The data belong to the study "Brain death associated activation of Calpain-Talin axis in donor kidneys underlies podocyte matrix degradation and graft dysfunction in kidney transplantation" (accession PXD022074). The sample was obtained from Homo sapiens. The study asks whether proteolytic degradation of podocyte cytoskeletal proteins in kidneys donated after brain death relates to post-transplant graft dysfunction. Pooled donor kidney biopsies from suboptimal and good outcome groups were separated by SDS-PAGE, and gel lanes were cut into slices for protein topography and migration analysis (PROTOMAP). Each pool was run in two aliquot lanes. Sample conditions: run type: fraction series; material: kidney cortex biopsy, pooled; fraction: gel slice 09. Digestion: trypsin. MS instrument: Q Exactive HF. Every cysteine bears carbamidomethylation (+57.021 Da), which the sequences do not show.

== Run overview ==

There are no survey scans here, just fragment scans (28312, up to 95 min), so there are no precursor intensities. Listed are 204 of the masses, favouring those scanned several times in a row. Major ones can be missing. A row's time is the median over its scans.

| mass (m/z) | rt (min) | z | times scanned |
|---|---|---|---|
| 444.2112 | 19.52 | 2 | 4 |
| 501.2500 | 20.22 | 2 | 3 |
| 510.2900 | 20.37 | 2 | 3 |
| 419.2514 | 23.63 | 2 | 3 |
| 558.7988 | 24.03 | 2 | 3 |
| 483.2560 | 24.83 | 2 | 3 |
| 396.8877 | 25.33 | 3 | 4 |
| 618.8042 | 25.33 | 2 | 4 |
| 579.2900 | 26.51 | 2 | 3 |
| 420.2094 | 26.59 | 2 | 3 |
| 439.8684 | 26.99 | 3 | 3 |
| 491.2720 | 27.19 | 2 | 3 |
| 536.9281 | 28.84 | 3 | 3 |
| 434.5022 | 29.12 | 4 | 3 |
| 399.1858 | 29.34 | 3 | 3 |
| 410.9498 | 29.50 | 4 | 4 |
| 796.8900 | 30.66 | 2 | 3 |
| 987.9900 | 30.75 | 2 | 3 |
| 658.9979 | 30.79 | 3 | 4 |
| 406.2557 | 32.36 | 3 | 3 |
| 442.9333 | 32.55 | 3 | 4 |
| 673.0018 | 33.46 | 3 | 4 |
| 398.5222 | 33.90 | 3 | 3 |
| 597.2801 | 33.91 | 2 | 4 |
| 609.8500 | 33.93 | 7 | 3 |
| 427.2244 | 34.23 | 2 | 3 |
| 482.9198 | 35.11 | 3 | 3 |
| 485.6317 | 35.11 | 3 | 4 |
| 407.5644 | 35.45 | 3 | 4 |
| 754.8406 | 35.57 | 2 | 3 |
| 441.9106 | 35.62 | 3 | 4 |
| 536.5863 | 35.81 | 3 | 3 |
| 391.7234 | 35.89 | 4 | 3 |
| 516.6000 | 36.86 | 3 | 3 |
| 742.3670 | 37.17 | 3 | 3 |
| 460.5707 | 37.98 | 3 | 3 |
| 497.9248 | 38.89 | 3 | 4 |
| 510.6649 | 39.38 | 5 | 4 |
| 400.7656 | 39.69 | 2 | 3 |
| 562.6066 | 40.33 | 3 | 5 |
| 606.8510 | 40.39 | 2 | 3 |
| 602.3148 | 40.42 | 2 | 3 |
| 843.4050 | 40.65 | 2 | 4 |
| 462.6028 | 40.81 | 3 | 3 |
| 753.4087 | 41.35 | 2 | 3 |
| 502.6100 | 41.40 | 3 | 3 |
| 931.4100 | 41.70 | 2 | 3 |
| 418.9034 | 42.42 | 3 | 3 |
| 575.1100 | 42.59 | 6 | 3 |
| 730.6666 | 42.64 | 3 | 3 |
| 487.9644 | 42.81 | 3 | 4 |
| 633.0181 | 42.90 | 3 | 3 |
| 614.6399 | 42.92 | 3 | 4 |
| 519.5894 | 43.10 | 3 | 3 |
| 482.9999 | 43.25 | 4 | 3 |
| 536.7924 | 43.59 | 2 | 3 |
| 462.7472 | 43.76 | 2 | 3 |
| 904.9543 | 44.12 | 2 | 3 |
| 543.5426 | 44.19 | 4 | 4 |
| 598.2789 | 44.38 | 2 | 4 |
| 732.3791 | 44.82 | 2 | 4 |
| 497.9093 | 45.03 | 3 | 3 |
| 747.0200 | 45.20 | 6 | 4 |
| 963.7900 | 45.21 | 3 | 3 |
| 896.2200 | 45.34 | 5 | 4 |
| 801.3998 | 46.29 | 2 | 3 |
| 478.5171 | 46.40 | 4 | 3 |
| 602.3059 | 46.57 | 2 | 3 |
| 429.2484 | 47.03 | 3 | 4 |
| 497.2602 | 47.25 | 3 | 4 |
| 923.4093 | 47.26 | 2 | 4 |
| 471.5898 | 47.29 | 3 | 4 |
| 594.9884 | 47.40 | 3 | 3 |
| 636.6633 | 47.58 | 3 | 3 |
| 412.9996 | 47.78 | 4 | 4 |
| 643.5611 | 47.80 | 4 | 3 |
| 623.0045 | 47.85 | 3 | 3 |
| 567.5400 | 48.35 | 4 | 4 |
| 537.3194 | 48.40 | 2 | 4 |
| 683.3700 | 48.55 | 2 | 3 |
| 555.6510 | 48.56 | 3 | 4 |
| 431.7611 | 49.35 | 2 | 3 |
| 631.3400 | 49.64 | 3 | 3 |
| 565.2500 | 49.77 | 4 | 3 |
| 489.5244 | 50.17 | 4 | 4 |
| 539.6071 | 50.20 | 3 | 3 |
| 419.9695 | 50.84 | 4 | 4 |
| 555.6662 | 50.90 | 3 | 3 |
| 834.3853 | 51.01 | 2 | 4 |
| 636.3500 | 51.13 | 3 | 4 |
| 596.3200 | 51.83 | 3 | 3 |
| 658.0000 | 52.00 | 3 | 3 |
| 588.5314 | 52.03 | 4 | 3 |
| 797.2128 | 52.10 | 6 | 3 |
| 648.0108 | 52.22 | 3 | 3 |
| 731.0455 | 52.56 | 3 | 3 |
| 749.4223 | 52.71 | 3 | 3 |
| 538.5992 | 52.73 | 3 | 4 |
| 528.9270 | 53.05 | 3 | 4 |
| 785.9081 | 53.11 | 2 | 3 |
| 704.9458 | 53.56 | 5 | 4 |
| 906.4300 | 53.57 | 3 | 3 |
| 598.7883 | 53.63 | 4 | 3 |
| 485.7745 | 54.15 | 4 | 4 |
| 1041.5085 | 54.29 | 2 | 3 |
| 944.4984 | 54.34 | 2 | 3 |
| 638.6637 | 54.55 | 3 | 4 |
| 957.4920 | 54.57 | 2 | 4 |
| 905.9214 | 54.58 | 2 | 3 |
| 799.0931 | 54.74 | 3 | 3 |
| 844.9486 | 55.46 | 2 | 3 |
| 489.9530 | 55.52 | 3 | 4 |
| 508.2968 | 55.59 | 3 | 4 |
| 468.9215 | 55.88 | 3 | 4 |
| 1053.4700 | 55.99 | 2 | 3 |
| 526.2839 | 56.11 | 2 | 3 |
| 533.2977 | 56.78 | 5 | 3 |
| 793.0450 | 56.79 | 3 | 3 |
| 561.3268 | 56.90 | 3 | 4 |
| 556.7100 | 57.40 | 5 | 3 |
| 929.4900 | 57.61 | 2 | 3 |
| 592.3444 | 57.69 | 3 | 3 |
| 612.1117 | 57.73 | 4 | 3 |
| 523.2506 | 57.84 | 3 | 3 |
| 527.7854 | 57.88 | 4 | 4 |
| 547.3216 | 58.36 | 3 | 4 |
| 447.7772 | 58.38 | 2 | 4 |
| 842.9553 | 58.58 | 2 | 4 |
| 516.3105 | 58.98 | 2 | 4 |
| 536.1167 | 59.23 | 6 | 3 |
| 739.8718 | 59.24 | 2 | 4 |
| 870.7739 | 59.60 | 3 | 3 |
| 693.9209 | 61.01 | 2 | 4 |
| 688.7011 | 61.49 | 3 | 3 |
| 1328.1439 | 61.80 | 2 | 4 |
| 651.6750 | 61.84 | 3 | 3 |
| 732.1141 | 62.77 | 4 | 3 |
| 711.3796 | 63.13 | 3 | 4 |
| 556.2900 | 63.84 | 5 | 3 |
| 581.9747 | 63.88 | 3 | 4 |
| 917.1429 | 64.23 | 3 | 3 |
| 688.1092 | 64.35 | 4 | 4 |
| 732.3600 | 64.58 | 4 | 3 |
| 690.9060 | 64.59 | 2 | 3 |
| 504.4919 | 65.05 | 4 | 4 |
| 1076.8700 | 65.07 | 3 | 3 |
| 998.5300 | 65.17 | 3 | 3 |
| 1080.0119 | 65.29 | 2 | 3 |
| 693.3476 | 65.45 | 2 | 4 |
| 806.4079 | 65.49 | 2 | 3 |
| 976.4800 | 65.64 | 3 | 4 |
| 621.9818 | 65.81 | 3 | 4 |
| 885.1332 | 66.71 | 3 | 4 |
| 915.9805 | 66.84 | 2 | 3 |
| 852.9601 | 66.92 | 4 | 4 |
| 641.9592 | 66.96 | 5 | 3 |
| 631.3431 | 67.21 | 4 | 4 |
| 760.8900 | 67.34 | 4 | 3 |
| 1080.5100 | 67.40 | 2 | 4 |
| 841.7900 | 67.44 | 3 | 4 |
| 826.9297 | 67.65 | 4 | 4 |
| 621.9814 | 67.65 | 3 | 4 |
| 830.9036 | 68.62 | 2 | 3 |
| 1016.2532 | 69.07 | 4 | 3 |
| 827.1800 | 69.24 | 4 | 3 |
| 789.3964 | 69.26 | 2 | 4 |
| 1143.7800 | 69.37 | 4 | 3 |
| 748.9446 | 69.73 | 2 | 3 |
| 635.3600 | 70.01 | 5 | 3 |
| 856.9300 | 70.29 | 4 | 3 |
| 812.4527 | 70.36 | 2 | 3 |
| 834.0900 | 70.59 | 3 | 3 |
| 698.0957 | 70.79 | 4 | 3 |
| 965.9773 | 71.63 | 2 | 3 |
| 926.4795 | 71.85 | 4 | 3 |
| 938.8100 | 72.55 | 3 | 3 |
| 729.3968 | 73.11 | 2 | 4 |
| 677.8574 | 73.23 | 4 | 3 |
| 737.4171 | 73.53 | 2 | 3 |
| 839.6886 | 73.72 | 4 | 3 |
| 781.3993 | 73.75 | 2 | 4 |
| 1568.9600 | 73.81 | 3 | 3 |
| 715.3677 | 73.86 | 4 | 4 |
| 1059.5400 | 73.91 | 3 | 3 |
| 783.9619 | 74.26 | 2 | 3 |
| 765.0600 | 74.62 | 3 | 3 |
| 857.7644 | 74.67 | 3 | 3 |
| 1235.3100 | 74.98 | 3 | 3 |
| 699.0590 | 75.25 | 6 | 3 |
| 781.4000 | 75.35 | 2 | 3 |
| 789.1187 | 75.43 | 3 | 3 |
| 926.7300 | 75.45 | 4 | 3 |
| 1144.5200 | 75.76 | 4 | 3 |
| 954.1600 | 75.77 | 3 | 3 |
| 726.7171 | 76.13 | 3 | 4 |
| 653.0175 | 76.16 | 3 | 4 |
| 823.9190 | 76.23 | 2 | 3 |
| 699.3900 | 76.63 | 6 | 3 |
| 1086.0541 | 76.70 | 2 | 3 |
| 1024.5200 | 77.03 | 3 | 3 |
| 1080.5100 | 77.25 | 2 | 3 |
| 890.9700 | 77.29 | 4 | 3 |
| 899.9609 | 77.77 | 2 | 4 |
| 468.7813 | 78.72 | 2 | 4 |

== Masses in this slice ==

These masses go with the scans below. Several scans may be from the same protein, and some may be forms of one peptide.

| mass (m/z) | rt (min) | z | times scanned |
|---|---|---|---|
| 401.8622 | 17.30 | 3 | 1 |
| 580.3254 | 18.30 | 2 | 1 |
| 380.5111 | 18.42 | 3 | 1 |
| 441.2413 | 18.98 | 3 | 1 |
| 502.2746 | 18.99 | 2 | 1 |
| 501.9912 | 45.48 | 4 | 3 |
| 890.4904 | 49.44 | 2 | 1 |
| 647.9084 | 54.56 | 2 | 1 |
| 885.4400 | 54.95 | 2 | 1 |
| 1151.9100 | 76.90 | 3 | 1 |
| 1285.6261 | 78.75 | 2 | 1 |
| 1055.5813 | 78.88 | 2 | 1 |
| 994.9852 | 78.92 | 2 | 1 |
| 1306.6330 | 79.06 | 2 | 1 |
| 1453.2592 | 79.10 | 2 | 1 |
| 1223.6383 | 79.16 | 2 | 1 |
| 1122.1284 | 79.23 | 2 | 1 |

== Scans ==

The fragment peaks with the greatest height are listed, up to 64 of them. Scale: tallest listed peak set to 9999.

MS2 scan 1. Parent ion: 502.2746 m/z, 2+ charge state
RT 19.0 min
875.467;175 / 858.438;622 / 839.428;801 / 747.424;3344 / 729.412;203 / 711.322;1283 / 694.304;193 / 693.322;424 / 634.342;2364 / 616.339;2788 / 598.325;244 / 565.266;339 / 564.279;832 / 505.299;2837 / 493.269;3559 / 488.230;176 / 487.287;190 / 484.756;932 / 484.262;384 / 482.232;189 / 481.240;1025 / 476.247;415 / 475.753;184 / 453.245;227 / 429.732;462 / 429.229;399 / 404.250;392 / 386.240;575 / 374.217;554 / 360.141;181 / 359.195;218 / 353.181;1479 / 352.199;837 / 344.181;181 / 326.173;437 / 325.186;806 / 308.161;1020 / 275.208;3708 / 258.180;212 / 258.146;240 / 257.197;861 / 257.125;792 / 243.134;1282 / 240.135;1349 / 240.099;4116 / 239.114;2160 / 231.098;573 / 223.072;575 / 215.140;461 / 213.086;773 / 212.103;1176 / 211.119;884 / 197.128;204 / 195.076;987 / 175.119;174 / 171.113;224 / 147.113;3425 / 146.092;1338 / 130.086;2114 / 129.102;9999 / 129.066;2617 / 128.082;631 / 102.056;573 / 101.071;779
Annotated peaks: [(147.113, "y1"), (275.208, "y2"), (404.250, "y3"), (505.299, "y4"), (634.342, "y5"), (747.424, "y6"), (374.217, "y6++"), (257.125, "b2"), (129.102, "y1-H2O"), (130.086, "y1-NH3"), (257.197, "y2-H2O"), (258.180, "y2-NH3"), (386.240, "y3-H2O"), (487.287, "y4-H2O"), (616.339, "y5-H2O"), (729.412, "y6-H2O"), (429.732, "y7-NH3++"), (239.114, "b2-H2O"), (240.099, "b2-NH3"), (352.199, "b3-H2O"), (353.181, "b3-NH3"), (481.240, "b4-H2O"), (711.322, "b6-H2O"), (839.428, "b7-H2O"), (101.071, "a1"), (493.269, "p-H2O++"), (213.086, "internal-ET-H2O"), (215.140, "internal-LE-CO"), (231.098, "internal-ET"), (240.135, "internal-EK-H2O"), (243.134, "internal-LE"), (258.146, "internal-EK"), (326.173, "internal-LET-H2O"), (344.181, "internal-LET"), (359.195, "internal-TEK"), (360.141, "internal-ETE"), (102.056, "imm(E)")]
Matches:
1. QQLETEKK, 99%

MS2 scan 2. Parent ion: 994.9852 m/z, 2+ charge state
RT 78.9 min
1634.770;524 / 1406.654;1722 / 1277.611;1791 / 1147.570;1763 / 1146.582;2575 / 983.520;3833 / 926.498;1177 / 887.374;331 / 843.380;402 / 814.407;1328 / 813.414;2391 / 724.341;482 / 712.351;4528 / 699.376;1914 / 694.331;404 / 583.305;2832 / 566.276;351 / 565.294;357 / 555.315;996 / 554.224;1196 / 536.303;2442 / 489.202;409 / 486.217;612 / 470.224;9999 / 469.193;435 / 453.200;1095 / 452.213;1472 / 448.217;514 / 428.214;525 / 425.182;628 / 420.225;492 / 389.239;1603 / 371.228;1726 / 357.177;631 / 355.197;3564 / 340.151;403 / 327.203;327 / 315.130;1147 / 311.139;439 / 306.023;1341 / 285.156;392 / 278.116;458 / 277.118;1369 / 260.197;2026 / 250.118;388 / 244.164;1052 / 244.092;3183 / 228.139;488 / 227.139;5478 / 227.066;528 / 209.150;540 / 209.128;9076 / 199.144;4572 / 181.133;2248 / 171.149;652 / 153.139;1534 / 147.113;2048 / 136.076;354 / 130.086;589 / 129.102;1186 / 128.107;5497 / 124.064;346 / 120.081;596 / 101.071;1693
Annotated peaks: [(147.113, "y1"), (260.197, "y2"), (389.239, "y3"), (536.303, "y4"), (699.376, "y5"), (813.414, "y6"), (926.498, "y7"), (983.520, "y8"), (1146.582, "y9"), (1277.611, "y10"), (1406.654, "y11"), (1634.770, "y13"), (227.139, "b2"), (355.197, "b3"), (470.224, "b4"), (583.305, "b5"), (712.351, "b6"), (129.102, "y1-H2O"), (130.086, "y1-NH3"), (371.228, "y3-H2O"), (209.128, "b2-H2O"), (452.213, "b4-H2O"), (453.200, "b4-NH3"), (565.294, "b5-H2O"), (566.276, "b5-NH3"), (128.107, "a1"), (199.144, "a2"), (327.203, "a3"), (555.315, "a5"), (244.092, "internal-QD"), (277.118, "internal-FE"), (285.156, "internal-GIN"), (311.139, "internal-YF"), (315.130, "internal-AQD"), (357.177, "internal-QDL"), (425.182, "internal-NYF"), (428.214, "internal-AQDL"), (448.217, "internal-YGIN"), (486.217, "internal-QDLE"), (489.202, "internal-DLEM"), (554.224, "internal-NYFE"), (101.071, "imm(Q)"), (120.081, "imm(F)"), (136.076, "imm(Y)")]
Matches:
1. (ac)-IAQDLEMYGINYFEIK, 80%
2. another sequence or form, 20%

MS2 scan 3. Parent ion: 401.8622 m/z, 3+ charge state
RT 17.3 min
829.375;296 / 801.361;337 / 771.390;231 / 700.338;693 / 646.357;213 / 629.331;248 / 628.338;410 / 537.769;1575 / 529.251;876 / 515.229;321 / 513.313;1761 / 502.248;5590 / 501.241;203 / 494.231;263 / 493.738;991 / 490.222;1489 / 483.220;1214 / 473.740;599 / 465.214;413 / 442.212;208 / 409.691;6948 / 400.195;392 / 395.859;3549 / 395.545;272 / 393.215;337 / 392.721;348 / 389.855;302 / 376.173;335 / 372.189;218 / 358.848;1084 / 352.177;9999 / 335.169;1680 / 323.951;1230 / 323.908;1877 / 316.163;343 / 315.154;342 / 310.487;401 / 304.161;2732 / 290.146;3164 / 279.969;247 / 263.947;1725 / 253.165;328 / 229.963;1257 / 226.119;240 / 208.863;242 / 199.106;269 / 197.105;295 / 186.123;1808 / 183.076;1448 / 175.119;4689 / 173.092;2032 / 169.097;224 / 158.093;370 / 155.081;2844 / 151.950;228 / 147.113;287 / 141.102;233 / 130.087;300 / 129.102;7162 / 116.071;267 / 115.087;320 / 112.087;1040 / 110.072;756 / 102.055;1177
Annotated peaks: [(175.119, "y1"), (304.161, "y2"), (490.222, "y4"), (352.177, "y6++"), (409.691, "y7++"), (473.740, "y8++"), (316.163, "y8+++"), (502.248, "y9++"), (335.169, "y9+++"), (537.769, "y10++"), (358.848, "y10+++"), (515.229, "b10++"), (158.093, "y1-NH3"), (315.154, "y5-NH3++"), (493.738, "y9-NH3++"), (529.251, "y10-NH3++"), (183.076, "b2-H2O"), (483.220, "b5-H2O"), (102.055, "a1"), (173.092, "a2"), (395.859, "p-H2O+++"), (186.123, "internal-GK"), (372.189, "internal-AGKD"), (400.195, "internal-GRGE"), (112.087, "imm(R-NH3)")]
Matches:
1. EAGKDGRGEER, 99%

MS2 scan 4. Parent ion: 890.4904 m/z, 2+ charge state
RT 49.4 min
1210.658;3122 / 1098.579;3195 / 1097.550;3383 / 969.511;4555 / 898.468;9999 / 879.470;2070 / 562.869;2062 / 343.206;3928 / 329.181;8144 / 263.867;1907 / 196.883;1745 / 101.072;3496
Annotated peaks: [(343.206, "y3"), (898.468, "y9"), (969.511, "y10"), (1097.550, "y11"), (1210.658, "y12"), (329.181, "b3"), (101.072, "imm(Q)")]
Matches:
1. SLQLQLQAPSGNTVPAR, 90%

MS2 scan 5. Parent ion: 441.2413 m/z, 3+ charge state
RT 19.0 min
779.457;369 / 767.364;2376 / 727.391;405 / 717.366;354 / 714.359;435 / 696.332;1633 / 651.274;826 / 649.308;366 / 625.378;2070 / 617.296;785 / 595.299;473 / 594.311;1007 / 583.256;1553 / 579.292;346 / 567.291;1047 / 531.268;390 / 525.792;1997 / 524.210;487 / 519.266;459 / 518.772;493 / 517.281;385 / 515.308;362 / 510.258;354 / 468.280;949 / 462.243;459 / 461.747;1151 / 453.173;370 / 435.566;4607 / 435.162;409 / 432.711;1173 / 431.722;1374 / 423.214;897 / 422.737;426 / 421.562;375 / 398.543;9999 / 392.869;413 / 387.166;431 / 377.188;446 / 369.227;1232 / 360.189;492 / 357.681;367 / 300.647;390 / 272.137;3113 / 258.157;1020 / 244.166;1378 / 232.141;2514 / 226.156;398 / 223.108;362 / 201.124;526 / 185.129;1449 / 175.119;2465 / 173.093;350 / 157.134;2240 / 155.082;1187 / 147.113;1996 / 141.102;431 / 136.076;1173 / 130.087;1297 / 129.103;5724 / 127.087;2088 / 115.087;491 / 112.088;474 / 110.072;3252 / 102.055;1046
Annotated peaks: [(147.113, "y1"), (244.166, "y2"), (625.378, "y5"), (779.457, "y7"), (468.280, "y8++"), (525.792, "y9++"), (272.137, "b2"), (387.166, "b3"), (300.647, "b5++"), (129.103, "y1-H2O"), (130.087, "y1-NH3"), (226.156, "y2-H2O"), (517.281, "y9-NH3++"), (583.256, "b5-NH3"), (531.268, "b9-NH3++"), (435.566, "p-NH3+++"), (112.088, "imm(R-NH3)")]
Matches:
1. RDDRGPPQRPK, 99%

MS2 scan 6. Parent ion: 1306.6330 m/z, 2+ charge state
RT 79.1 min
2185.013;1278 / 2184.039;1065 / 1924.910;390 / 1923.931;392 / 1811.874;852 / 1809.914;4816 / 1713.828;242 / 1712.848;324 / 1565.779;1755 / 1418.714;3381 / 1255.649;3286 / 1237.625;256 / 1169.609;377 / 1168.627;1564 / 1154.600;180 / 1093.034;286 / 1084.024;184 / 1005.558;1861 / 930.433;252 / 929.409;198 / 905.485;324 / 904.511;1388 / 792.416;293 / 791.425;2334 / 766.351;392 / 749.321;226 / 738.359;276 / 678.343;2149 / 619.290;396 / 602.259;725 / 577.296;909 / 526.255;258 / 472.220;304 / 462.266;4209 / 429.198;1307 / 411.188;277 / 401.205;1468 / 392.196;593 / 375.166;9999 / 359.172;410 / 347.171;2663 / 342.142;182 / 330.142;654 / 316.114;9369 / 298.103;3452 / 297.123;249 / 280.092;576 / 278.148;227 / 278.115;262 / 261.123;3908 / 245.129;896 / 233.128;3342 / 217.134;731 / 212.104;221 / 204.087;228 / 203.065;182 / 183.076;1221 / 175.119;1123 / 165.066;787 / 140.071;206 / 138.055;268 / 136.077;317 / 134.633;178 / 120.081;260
Annotated peaks: [(175.119, "y1"), (462.266, "y4"), (577.296, "y5"), (678.343, "y6"), (791.425, "y7"), (904.511, "y8"), (1005.558, "y9"), (1168.627, "y10"), (1255.649, "y11"), (1418.714, "y12"), (1565.779, "y13"), (1712.848, "y14"), (1809.914, "y15"), (1923.931, "y16"), (2184.039, "y18"), (316.114, "b3"), (429.198, "b4"), (526.255, "b5"), (1237.625, "y11-H2O"), (1084.024, "y18-NH3++"), (183.076, "b2-H2O"), (298.103, "b3-H2O"), (411.188, "b4-H2O"), (401.205, "a4"), (203.065, "internal-SD"), (212.104, "internal-NP"), (217.134, "internal-PF-CO"), (233.128, "internal-PY-CO"), (245.129, "internal-PF"), (261.123, "internal-PY"), (278.115, "internal-YN"), (359.172, "internal-NPF"), (375.166, "internal-PYN"), (392.196, "internal-PFF"), (472.220, "internal-PYNP"), (619.290, "internal-PYNPF"), (766.351, "internal-PYNPFF"), (120.081, "imm(F)"), (136.077, "imm(Y)")]
Matches:
1. (ac)-ASDIPYNPFFYSYTLLTDSSIR, 85%
2. another sequence or form, 15%

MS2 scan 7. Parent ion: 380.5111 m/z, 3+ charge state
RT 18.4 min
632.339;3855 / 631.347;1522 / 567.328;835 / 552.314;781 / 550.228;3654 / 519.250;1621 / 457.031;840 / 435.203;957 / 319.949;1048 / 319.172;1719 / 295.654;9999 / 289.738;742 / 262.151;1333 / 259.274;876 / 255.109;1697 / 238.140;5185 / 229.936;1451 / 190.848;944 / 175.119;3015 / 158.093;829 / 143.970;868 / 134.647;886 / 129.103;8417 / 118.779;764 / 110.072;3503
Annotated peaks: [(175.119, "y1"), (262.151, "y2"), (319.172, "y3"), (238.140, "y4++"), (295.654, "y5++"), (435.203, "b3"), (550.228, "b4"), (158.093, "y1-NH3"), (255.109, "b2-NH3")]
Matches:
1. DRYDDRGSR, 99%

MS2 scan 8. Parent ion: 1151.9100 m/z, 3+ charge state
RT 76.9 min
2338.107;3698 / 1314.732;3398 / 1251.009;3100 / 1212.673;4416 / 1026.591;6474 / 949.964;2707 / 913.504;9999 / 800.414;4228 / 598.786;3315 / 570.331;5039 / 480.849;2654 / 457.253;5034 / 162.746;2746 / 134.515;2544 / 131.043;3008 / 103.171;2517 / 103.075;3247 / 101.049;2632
Annotated peaks: [(457.253, "y5"), (570.331, "y6"), (800.414, "y8"), (913.504, "y9"), (1026.591, "y10"), (1212.673, "y11")]
Matches:
1. QMDCNWELHKEVGTTPIVTWLLTEIPAGGR selected as M+2, 45%
2. QMDCN(deam)WELHKEVGTTPIVTWLLTEIPAGGR selected as M+1, 10%
3. another sequence or form, 45%
The 1 Da shift has two readings: isotope or deamidation.

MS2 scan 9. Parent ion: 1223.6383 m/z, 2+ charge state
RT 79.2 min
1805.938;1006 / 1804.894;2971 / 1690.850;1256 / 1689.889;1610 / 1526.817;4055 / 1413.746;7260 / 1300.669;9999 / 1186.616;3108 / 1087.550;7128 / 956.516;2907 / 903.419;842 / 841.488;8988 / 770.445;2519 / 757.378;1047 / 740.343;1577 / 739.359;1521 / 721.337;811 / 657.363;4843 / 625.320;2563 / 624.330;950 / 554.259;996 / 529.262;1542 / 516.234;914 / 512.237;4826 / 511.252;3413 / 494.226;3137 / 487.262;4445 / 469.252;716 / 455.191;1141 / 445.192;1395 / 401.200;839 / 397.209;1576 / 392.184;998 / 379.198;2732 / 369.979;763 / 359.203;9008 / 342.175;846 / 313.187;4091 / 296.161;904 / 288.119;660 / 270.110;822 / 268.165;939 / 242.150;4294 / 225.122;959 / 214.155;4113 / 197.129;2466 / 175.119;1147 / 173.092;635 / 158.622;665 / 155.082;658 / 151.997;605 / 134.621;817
Annotated peaks: [(175.119, "y1"), (359.203, "y3"), (487.262, "y4"), (657.363, "y6"), (770.445, "y7"), (841.488, "y8"), (956.516, "y9"), (1087.550, "y10"), (1186.616, "y11"), (1300.669, "y12"), (1413.746, "y13"), (1526.817, "y14"), (1689.889, "y15"), (1804.894, "y16"), (242.150, "b2"), (313.187, "b3"), (529.262, "b5"), (757.378, "b7"), (342.175, "y3-NH3"), (469.252, "y4-H2O"), (225.122, "b2-NH3"), (296.161, "b3-NH3"), (397.209, "b4-NH3"), (511.252, "b5-H2O"), (512.237, "b5-NH3"), (624.330, "b6-H2O"), (625.320, "b6-NH3"), (739.359, "b7-H2O"), (740.343, "b7-NH3"), (903.419, "b8-NH3"), (214.155, "a2"), (155.082, "internal-AT-H2O"), (173.092, "internal-AT"), (270.110, "internal-ATD-H2O"), (288.119, "internal-ATD"), (392.184, "internal-IDY"), (401.200, "internal-LATD"), (445.192, "internal-TDID")]
Matches:
1. QLATDIDYLINVMDALGLQPSR, 99%

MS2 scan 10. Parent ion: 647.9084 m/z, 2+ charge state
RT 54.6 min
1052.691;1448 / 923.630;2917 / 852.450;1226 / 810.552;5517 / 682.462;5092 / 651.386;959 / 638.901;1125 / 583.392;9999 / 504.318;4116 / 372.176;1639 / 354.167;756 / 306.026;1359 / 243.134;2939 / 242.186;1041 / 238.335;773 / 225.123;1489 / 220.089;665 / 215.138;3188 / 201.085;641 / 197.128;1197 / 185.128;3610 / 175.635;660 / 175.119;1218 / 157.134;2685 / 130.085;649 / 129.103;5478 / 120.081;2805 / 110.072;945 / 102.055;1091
Annotated peaks: [(175.119, "y1"), (583.392, "y5"), (682.462, "y6"), (810.552, "y7"), (923.630, "y8"), (1052.691, "y9"), (243.134, "b2"), (372.176, "b3"), (225.123, "b2-H2O"), (354.167, "b3-H2O"), (102.055, "a1"), (215.138, "a2"), (638.901, "p-H2O++"), (197.128, "internal-VP"), (242.186, "internal-LK")]
Matches:
1. ELELKVPLVVR, 99%

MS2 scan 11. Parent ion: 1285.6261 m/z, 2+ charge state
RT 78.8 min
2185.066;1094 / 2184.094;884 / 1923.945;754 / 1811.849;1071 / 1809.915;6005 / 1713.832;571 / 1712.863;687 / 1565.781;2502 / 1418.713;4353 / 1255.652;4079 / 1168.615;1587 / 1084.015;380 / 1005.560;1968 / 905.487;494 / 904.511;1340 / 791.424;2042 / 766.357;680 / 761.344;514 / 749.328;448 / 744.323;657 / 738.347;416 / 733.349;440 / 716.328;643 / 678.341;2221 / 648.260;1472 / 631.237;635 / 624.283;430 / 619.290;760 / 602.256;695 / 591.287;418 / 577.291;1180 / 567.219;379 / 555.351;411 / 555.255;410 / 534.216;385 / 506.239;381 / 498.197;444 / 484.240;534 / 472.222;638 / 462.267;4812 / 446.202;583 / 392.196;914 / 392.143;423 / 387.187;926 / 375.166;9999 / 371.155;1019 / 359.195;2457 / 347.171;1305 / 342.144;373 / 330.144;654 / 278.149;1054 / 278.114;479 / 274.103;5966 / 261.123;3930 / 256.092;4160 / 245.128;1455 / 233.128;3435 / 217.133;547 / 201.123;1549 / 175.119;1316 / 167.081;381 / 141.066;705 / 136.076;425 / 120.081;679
Compared with scan 6, the neutral mass is about 42.01 Da lighter. Shared peaks include that scan's y9, y10, y11, y12, y13, y14, y15 and y16. Moved by the same mass: that scan's b3 to 274.103, b4 to 387.187, b5 to 484.240.
Annotated peaks: [(175.119, "y1"), (462.267, "y4"), (577.291, "y5"), (678.341, "y6"), (791.424, "y7"), (904.511, "y8"), (1005.560, "y9"), (1168.615, "y10"), (1255.652, "y11"), (1418.713, "y12"), (1565.781, "y13"), (1712.863, "y14"), (1809.915, "y15"), (1923.945, "y16"), (274.103, "b3"), (387.187, "b4"), (484.240, "b5"), (761.344, "b7"), (1084.015, "y18-NH3++"), (141.066, "b2-H2O"), (256.092, "b3-H2O"), (744.323, "b7-NH3"), (359.195, "a4"), (733.349, "a7"), (201.123, "internal-SI"), (217.133, "internal-PF-CO"), (233.128, "internal-PY-CO"), (245.128, "internal-PF"), (261.123, "internal-PY"), (278.114, "internal-YN"), (375.166, "internal-PYN"), (392.196, "internal-PFF"), (506.239, "internal-NPFF"), (619.290, "internal-PYNPF"), (766.357, "internal-PYNPFF"), (120.081, "imm(F)"), (136.076, "imm(Y)")]
Matches:
1. ASDIPYNPFFYSYTLLTDSSIR, 99%

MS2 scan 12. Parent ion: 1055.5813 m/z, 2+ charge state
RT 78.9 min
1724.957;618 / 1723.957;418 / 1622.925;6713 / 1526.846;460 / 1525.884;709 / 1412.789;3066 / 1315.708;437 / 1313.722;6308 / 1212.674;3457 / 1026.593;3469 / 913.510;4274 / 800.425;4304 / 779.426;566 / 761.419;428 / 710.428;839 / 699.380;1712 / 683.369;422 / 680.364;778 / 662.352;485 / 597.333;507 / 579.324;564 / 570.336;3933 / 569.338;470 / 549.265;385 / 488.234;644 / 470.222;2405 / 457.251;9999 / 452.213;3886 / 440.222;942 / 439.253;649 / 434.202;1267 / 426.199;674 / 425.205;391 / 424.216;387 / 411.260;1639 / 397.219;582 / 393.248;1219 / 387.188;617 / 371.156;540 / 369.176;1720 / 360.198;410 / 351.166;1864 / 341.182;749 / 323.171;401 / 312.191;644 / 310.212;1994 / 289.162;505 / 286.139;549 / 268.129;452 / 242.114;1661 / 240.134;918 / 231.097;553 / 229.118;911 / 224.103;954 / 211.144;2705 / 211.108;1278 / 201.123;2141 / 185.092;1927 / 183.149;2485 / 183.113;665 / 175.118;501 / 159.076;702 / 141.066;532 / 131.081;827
Annotated peaks: [(175.118, "y1"), (289.162, "y3"), (360.198, "y4"), (457.251, "y5"), (570.336, "y6"), (699.380, "y7"), (800.425, "y8"), (913.510, "y9"), (1026.593, "y10"), (1212.674, "y11"), (1313.722, "y12"), (1412.789, "y13"), (1525.884, "y14"), (1622.925, "y15"), (229.118, "b2"), (286.139, "b3"), (387.188, "b4"), (488.234, "b5"), (440.222, "y5-NH3"), (211.108, "b2-H2O"), (268.129, "b3-H2O"), (369.176, "b4-H2O"), (470.222, "b5-H2O"), (680.364, "b7-H2O"), (779.426, "b8-H2O"), (201.123, "a2"), (131.081, "internal-GT-CO"), (141.066, "internal-GT-H2O"), (159.076, "internal-GT"), (183.149, "internal-PI-CO"), (211.144, "internal-PI"), (231.097, "internal-TE"), (310.212, "internal-PIV"), (312.191, "internal-TPI"), (411.260, "internal-TPIV"), (710.428, "internal-PIVTWL")]
Matches:
1. EVGTTPIVTWLLTEIPAGGR, 99%

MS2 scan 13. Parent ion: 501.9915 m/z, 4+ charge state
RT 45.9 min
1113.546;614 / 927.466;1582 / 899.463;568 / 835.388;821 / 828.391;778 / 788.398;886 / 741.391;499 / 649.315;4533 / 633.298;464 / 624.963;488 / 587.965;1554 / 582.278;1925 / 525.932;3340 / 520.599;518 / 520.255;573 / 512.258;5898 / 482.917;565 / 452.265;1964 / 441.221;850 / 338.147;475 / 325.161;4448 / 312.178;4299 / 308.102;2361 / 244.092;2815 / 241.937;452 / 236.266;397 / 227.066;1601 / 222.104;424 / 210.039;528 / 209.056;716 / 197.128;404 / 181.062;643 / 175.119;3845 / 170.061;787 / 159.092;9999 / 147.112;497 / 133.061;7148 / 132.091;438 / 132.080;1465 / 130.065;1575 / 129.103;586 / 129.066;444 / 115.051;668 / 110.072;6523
Annotated peaks: [(175.119, "y1"), (312.178, "y2"), (441.221, "y3"), (512.258, "y4"), (649.315, "y5"), (325.161, "y5++"), (835.388, "y6"), (482.917, "y11+++"), (788.398, "y12++"), (525.932, "y12+++"), (587.965, "y13+++"), (244.092, "b2"), (227.066, "b2-NH3"), (338.147, "internal-HAE"), (110.072, "imm(H)"), (159.092, "imm(W)")]
Matches:
1. DQWEDRIQVWHAEHR, 99%

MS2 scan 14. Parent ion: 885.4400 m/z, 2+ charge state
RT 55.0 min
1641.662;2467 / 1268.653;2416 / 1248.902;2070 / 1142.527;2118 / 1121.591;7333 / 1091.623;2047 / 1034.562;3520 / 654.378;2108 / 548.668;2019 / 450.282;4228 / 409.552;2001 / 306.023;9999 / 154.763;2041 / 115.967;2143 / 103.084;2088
Annotated peaks: [(450.282, "y3"), (1034.562, "y9"), (1121.591, "y10"), (1268.653, "y11")]
Matches:
1. GTVDEFSGAEIVDKFR, 90%

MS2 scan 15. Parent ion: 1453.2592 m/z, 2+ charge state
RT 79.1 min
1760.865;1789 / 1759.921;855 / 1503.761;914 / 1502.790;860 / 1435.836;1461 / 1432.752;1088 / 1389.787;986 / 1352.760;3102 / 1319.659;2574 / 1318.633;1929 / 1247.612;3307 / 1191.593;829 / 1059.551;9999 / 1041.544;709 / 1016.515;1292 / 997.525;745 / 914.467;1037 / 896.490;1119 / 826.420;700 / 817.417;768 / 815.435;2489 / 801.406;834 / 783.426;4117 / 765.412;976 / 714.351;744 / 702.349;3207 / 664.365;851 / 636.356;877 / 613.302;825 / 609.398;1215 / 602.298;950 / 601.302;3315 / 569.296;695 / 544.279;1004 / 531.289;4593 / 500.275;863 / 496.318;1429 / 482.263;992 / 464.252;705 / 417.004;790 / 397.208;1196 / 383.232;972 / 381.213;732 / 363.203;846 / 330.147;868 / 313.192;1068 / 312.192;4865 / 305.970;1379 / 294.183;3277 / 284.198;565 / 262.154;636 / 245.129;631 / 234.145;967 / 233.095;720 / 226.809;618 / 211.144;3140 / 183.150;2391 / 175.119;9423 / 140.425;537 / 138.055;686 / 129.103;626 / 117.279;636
Annotated peaks: [(234.145, "y2"), (397.208, "y3"), (601.302, "y5"), (702.349, "y6"), (815.435, "y7"), (1059.551, "y9"), (1247.612, "y11"), (1318.633, "y12"), (1502.790, "y14"), (1759.921, "y17"), (233.095, "b2"), (330.147, "b3"), (544.279, "b5"), (129.103, "y1-H2O"), (1041.544, "y9-H2O"), (613.302, "b6-H2O"), (714.351, "b7-H2O"), (914.467, "b9-H2O"), (294.183, "internal-PLT-H2O"), (312.192, "internal-PLT"), (500.275, "internal-PLTST")]
Matches:
1. TMPLTSTSLTIGSLALAGMPFLTGFYSK, 90%

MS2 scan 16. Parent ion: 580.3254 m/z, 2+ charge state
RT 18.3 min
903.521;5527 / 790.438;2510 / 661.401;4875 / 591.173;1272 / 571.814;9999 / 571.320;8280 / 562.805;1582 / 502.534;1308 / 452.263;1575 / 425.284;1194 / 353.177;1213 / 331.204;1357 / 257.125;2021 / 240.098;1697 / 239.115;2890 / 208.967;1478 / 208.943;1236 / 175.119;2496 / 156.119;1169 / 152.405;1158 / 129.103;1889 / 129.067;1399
Relative to scan 1, the neutral mass is about 156.10 Da heavier. Recurring here: that scan's b2. Shifted by that mass, divided by the ion's charge: scan 1's y4 to 661.401 (y5 here), y5 to 790.438 (y6 here), y6 to 903.521 (y7 here), y6++ to 452.263 (y7++ here).
Annotated peaks: [(175.119, "y1"), (661.401, "y5"), (331.204, "y5++"), (790.438, "y6"), (903.521, "y7"), (452.263, "y7++"), (257.125, "b2"), (239.115, "b2-H2O"), (240.098, "b2-NH3"), (353.177, "b3-NH3"), (571.320, "p-H2O++"), (571.814, "p-NH3++")]
Matches:
1. QQLETEKKR, 99%

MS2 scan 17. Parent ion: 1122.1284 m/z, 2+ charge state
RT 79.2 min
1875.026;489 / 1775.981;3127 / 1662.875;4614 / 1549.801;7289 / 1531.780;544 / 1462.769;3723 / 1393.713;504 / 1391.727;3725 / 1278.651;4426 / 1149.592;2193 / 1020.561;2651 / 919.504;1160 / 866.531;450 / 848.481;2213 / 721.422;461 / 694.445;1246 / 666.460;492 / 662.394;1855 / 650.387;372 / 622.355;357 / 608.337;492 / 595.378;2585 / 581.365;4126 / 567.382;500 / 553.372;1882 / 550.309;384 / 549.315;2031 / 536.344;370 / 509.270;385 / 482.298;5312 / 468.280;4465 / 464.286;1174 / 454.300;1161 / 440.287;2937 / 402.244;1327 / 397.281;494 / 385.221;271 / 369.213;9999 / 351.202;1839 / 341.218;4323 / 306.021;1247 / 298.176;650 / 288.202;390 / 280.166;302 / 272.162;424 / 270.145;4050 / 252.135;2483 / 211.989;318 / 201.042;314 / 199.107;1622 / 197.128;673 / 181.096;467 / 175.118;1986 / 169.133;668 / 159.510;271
Annotated peaks: [(175.118, "y1"), (288.202, "y2"), (402.244, "y3"), (549.315, "y4"), (662.394, "y5"), (848.481, "y6"), (919.504, "y7"), (1020.561, "y8"), (1149.592, "y9"), (1278.651, "y10"), (1391.727, "y11"), (1462.769, "y12"), (1549.801, "y13"), (1662.875, "y14"), (1775.981, "y15"), (1875.026, "y16"), (197.128, "b2"), (298.176, "b3"), (369.213, "b4"), (468.280, "b5"), (581.365, "b6"), (694.445, "b7"), (385.221, "y3-NH3"), (1531.780, "y13-H2O"), (280.166, "b3-H2O"), (351.202, "b4-H2O"), (169.133, "a2"), (341.218, "a4"), (440.287, "a5"), (553.372, "a6"), (181.096, "internal-PT-H2O"), (199.107, "internal-PT"), (252.135, "internal-PTA-H2O"), (270.145, "internal-PTA"), (272.162, "internal-TAV"), (397.281, "internal-AVLL"), (482.298, "internal-PTAVL"), (595.378, "internal-PTAVLL")]
Matches:
1. VPTAVLLSALEETAWLFNLR, 99%

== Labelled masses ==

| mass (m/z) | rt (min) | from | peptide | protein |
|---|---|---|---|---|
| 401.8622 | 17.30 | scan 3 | EAGKDGRGEER | LMOD1 |
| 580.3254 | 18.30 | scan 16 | QQLETEKKR | EZR |
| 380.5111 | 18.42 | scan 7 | DRYDDRGSR | EIF4B |
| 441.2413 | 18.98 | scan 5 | RDDRGPPQRPK | EIF4B |
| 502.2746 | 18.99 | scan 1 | QQLETEKK | EZR |
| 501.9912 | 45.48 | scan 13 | DQWEDRIQVWHAEHR | EZR |
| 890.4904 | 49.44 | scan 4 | SLQLQLQAPSGNTVPAR | AP1G2 |
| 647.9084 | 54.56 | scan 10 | ELELKVPLVVR | SUCLG2 |
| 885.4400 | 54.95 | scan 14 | GTVDEFSGAEIVDKFR | XPNPEP2 |
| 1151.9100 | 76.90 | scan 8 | QMDCNWELHKEVGTTPIVTWLLTEIPAGGR selected as M+2 (only a guess) | XPNPEP2, if the peptide is right |
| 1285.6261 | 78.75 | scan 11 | ASDIPYNPFFYSYTLLTDSSIR | XPNPEP2 |
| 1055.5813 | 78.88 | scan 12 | EVGTTPIVTWLLTEIPAGGR | XPNPEP2 |
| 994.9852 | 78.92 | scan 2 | (ac)-IAQDLEMYGINYFEIK (uncertain) | EZR, if the peptide is right |
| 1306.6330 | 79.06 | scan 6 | (ac)-ASDIPYNPFFYSYTLLTDSSIR | XPNPEP2 |
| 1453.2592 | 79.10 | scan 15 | TMPLTSTSLTIGSLALAGMPFLTGFYSK | MT-ND5 |
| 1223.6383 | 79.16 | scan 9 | QLATDIDYLINVMDALGLQPSR | COG7 |
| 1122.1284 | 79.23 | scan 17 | VPTAVLLSALEETAWLFNLR | XPNPEP2 |

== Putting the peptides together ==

- Scans 1, 13 and 16: 3 peptides of Ezrin (EZR, P15311). These scans cover residues 166-180 and 321-329 of its 586 residues. Scan 2 may belong here too.
- Scans 5 and 7: 2 peptides of Eukaryotic translation initiation factor 4B (EIF4B, P23588). These scans cover residues 256-264 and 323-333 of its 611 residues.
- Scans 6, 11, 12, 14 and 17: 4 peptides of Xaa-Pro aminopeptidase 2 (XPNPEP2, O43895). These scans cover residues 134-153, 233-274 and 390-405 of its 674 residues. Scan 8 may belong here too.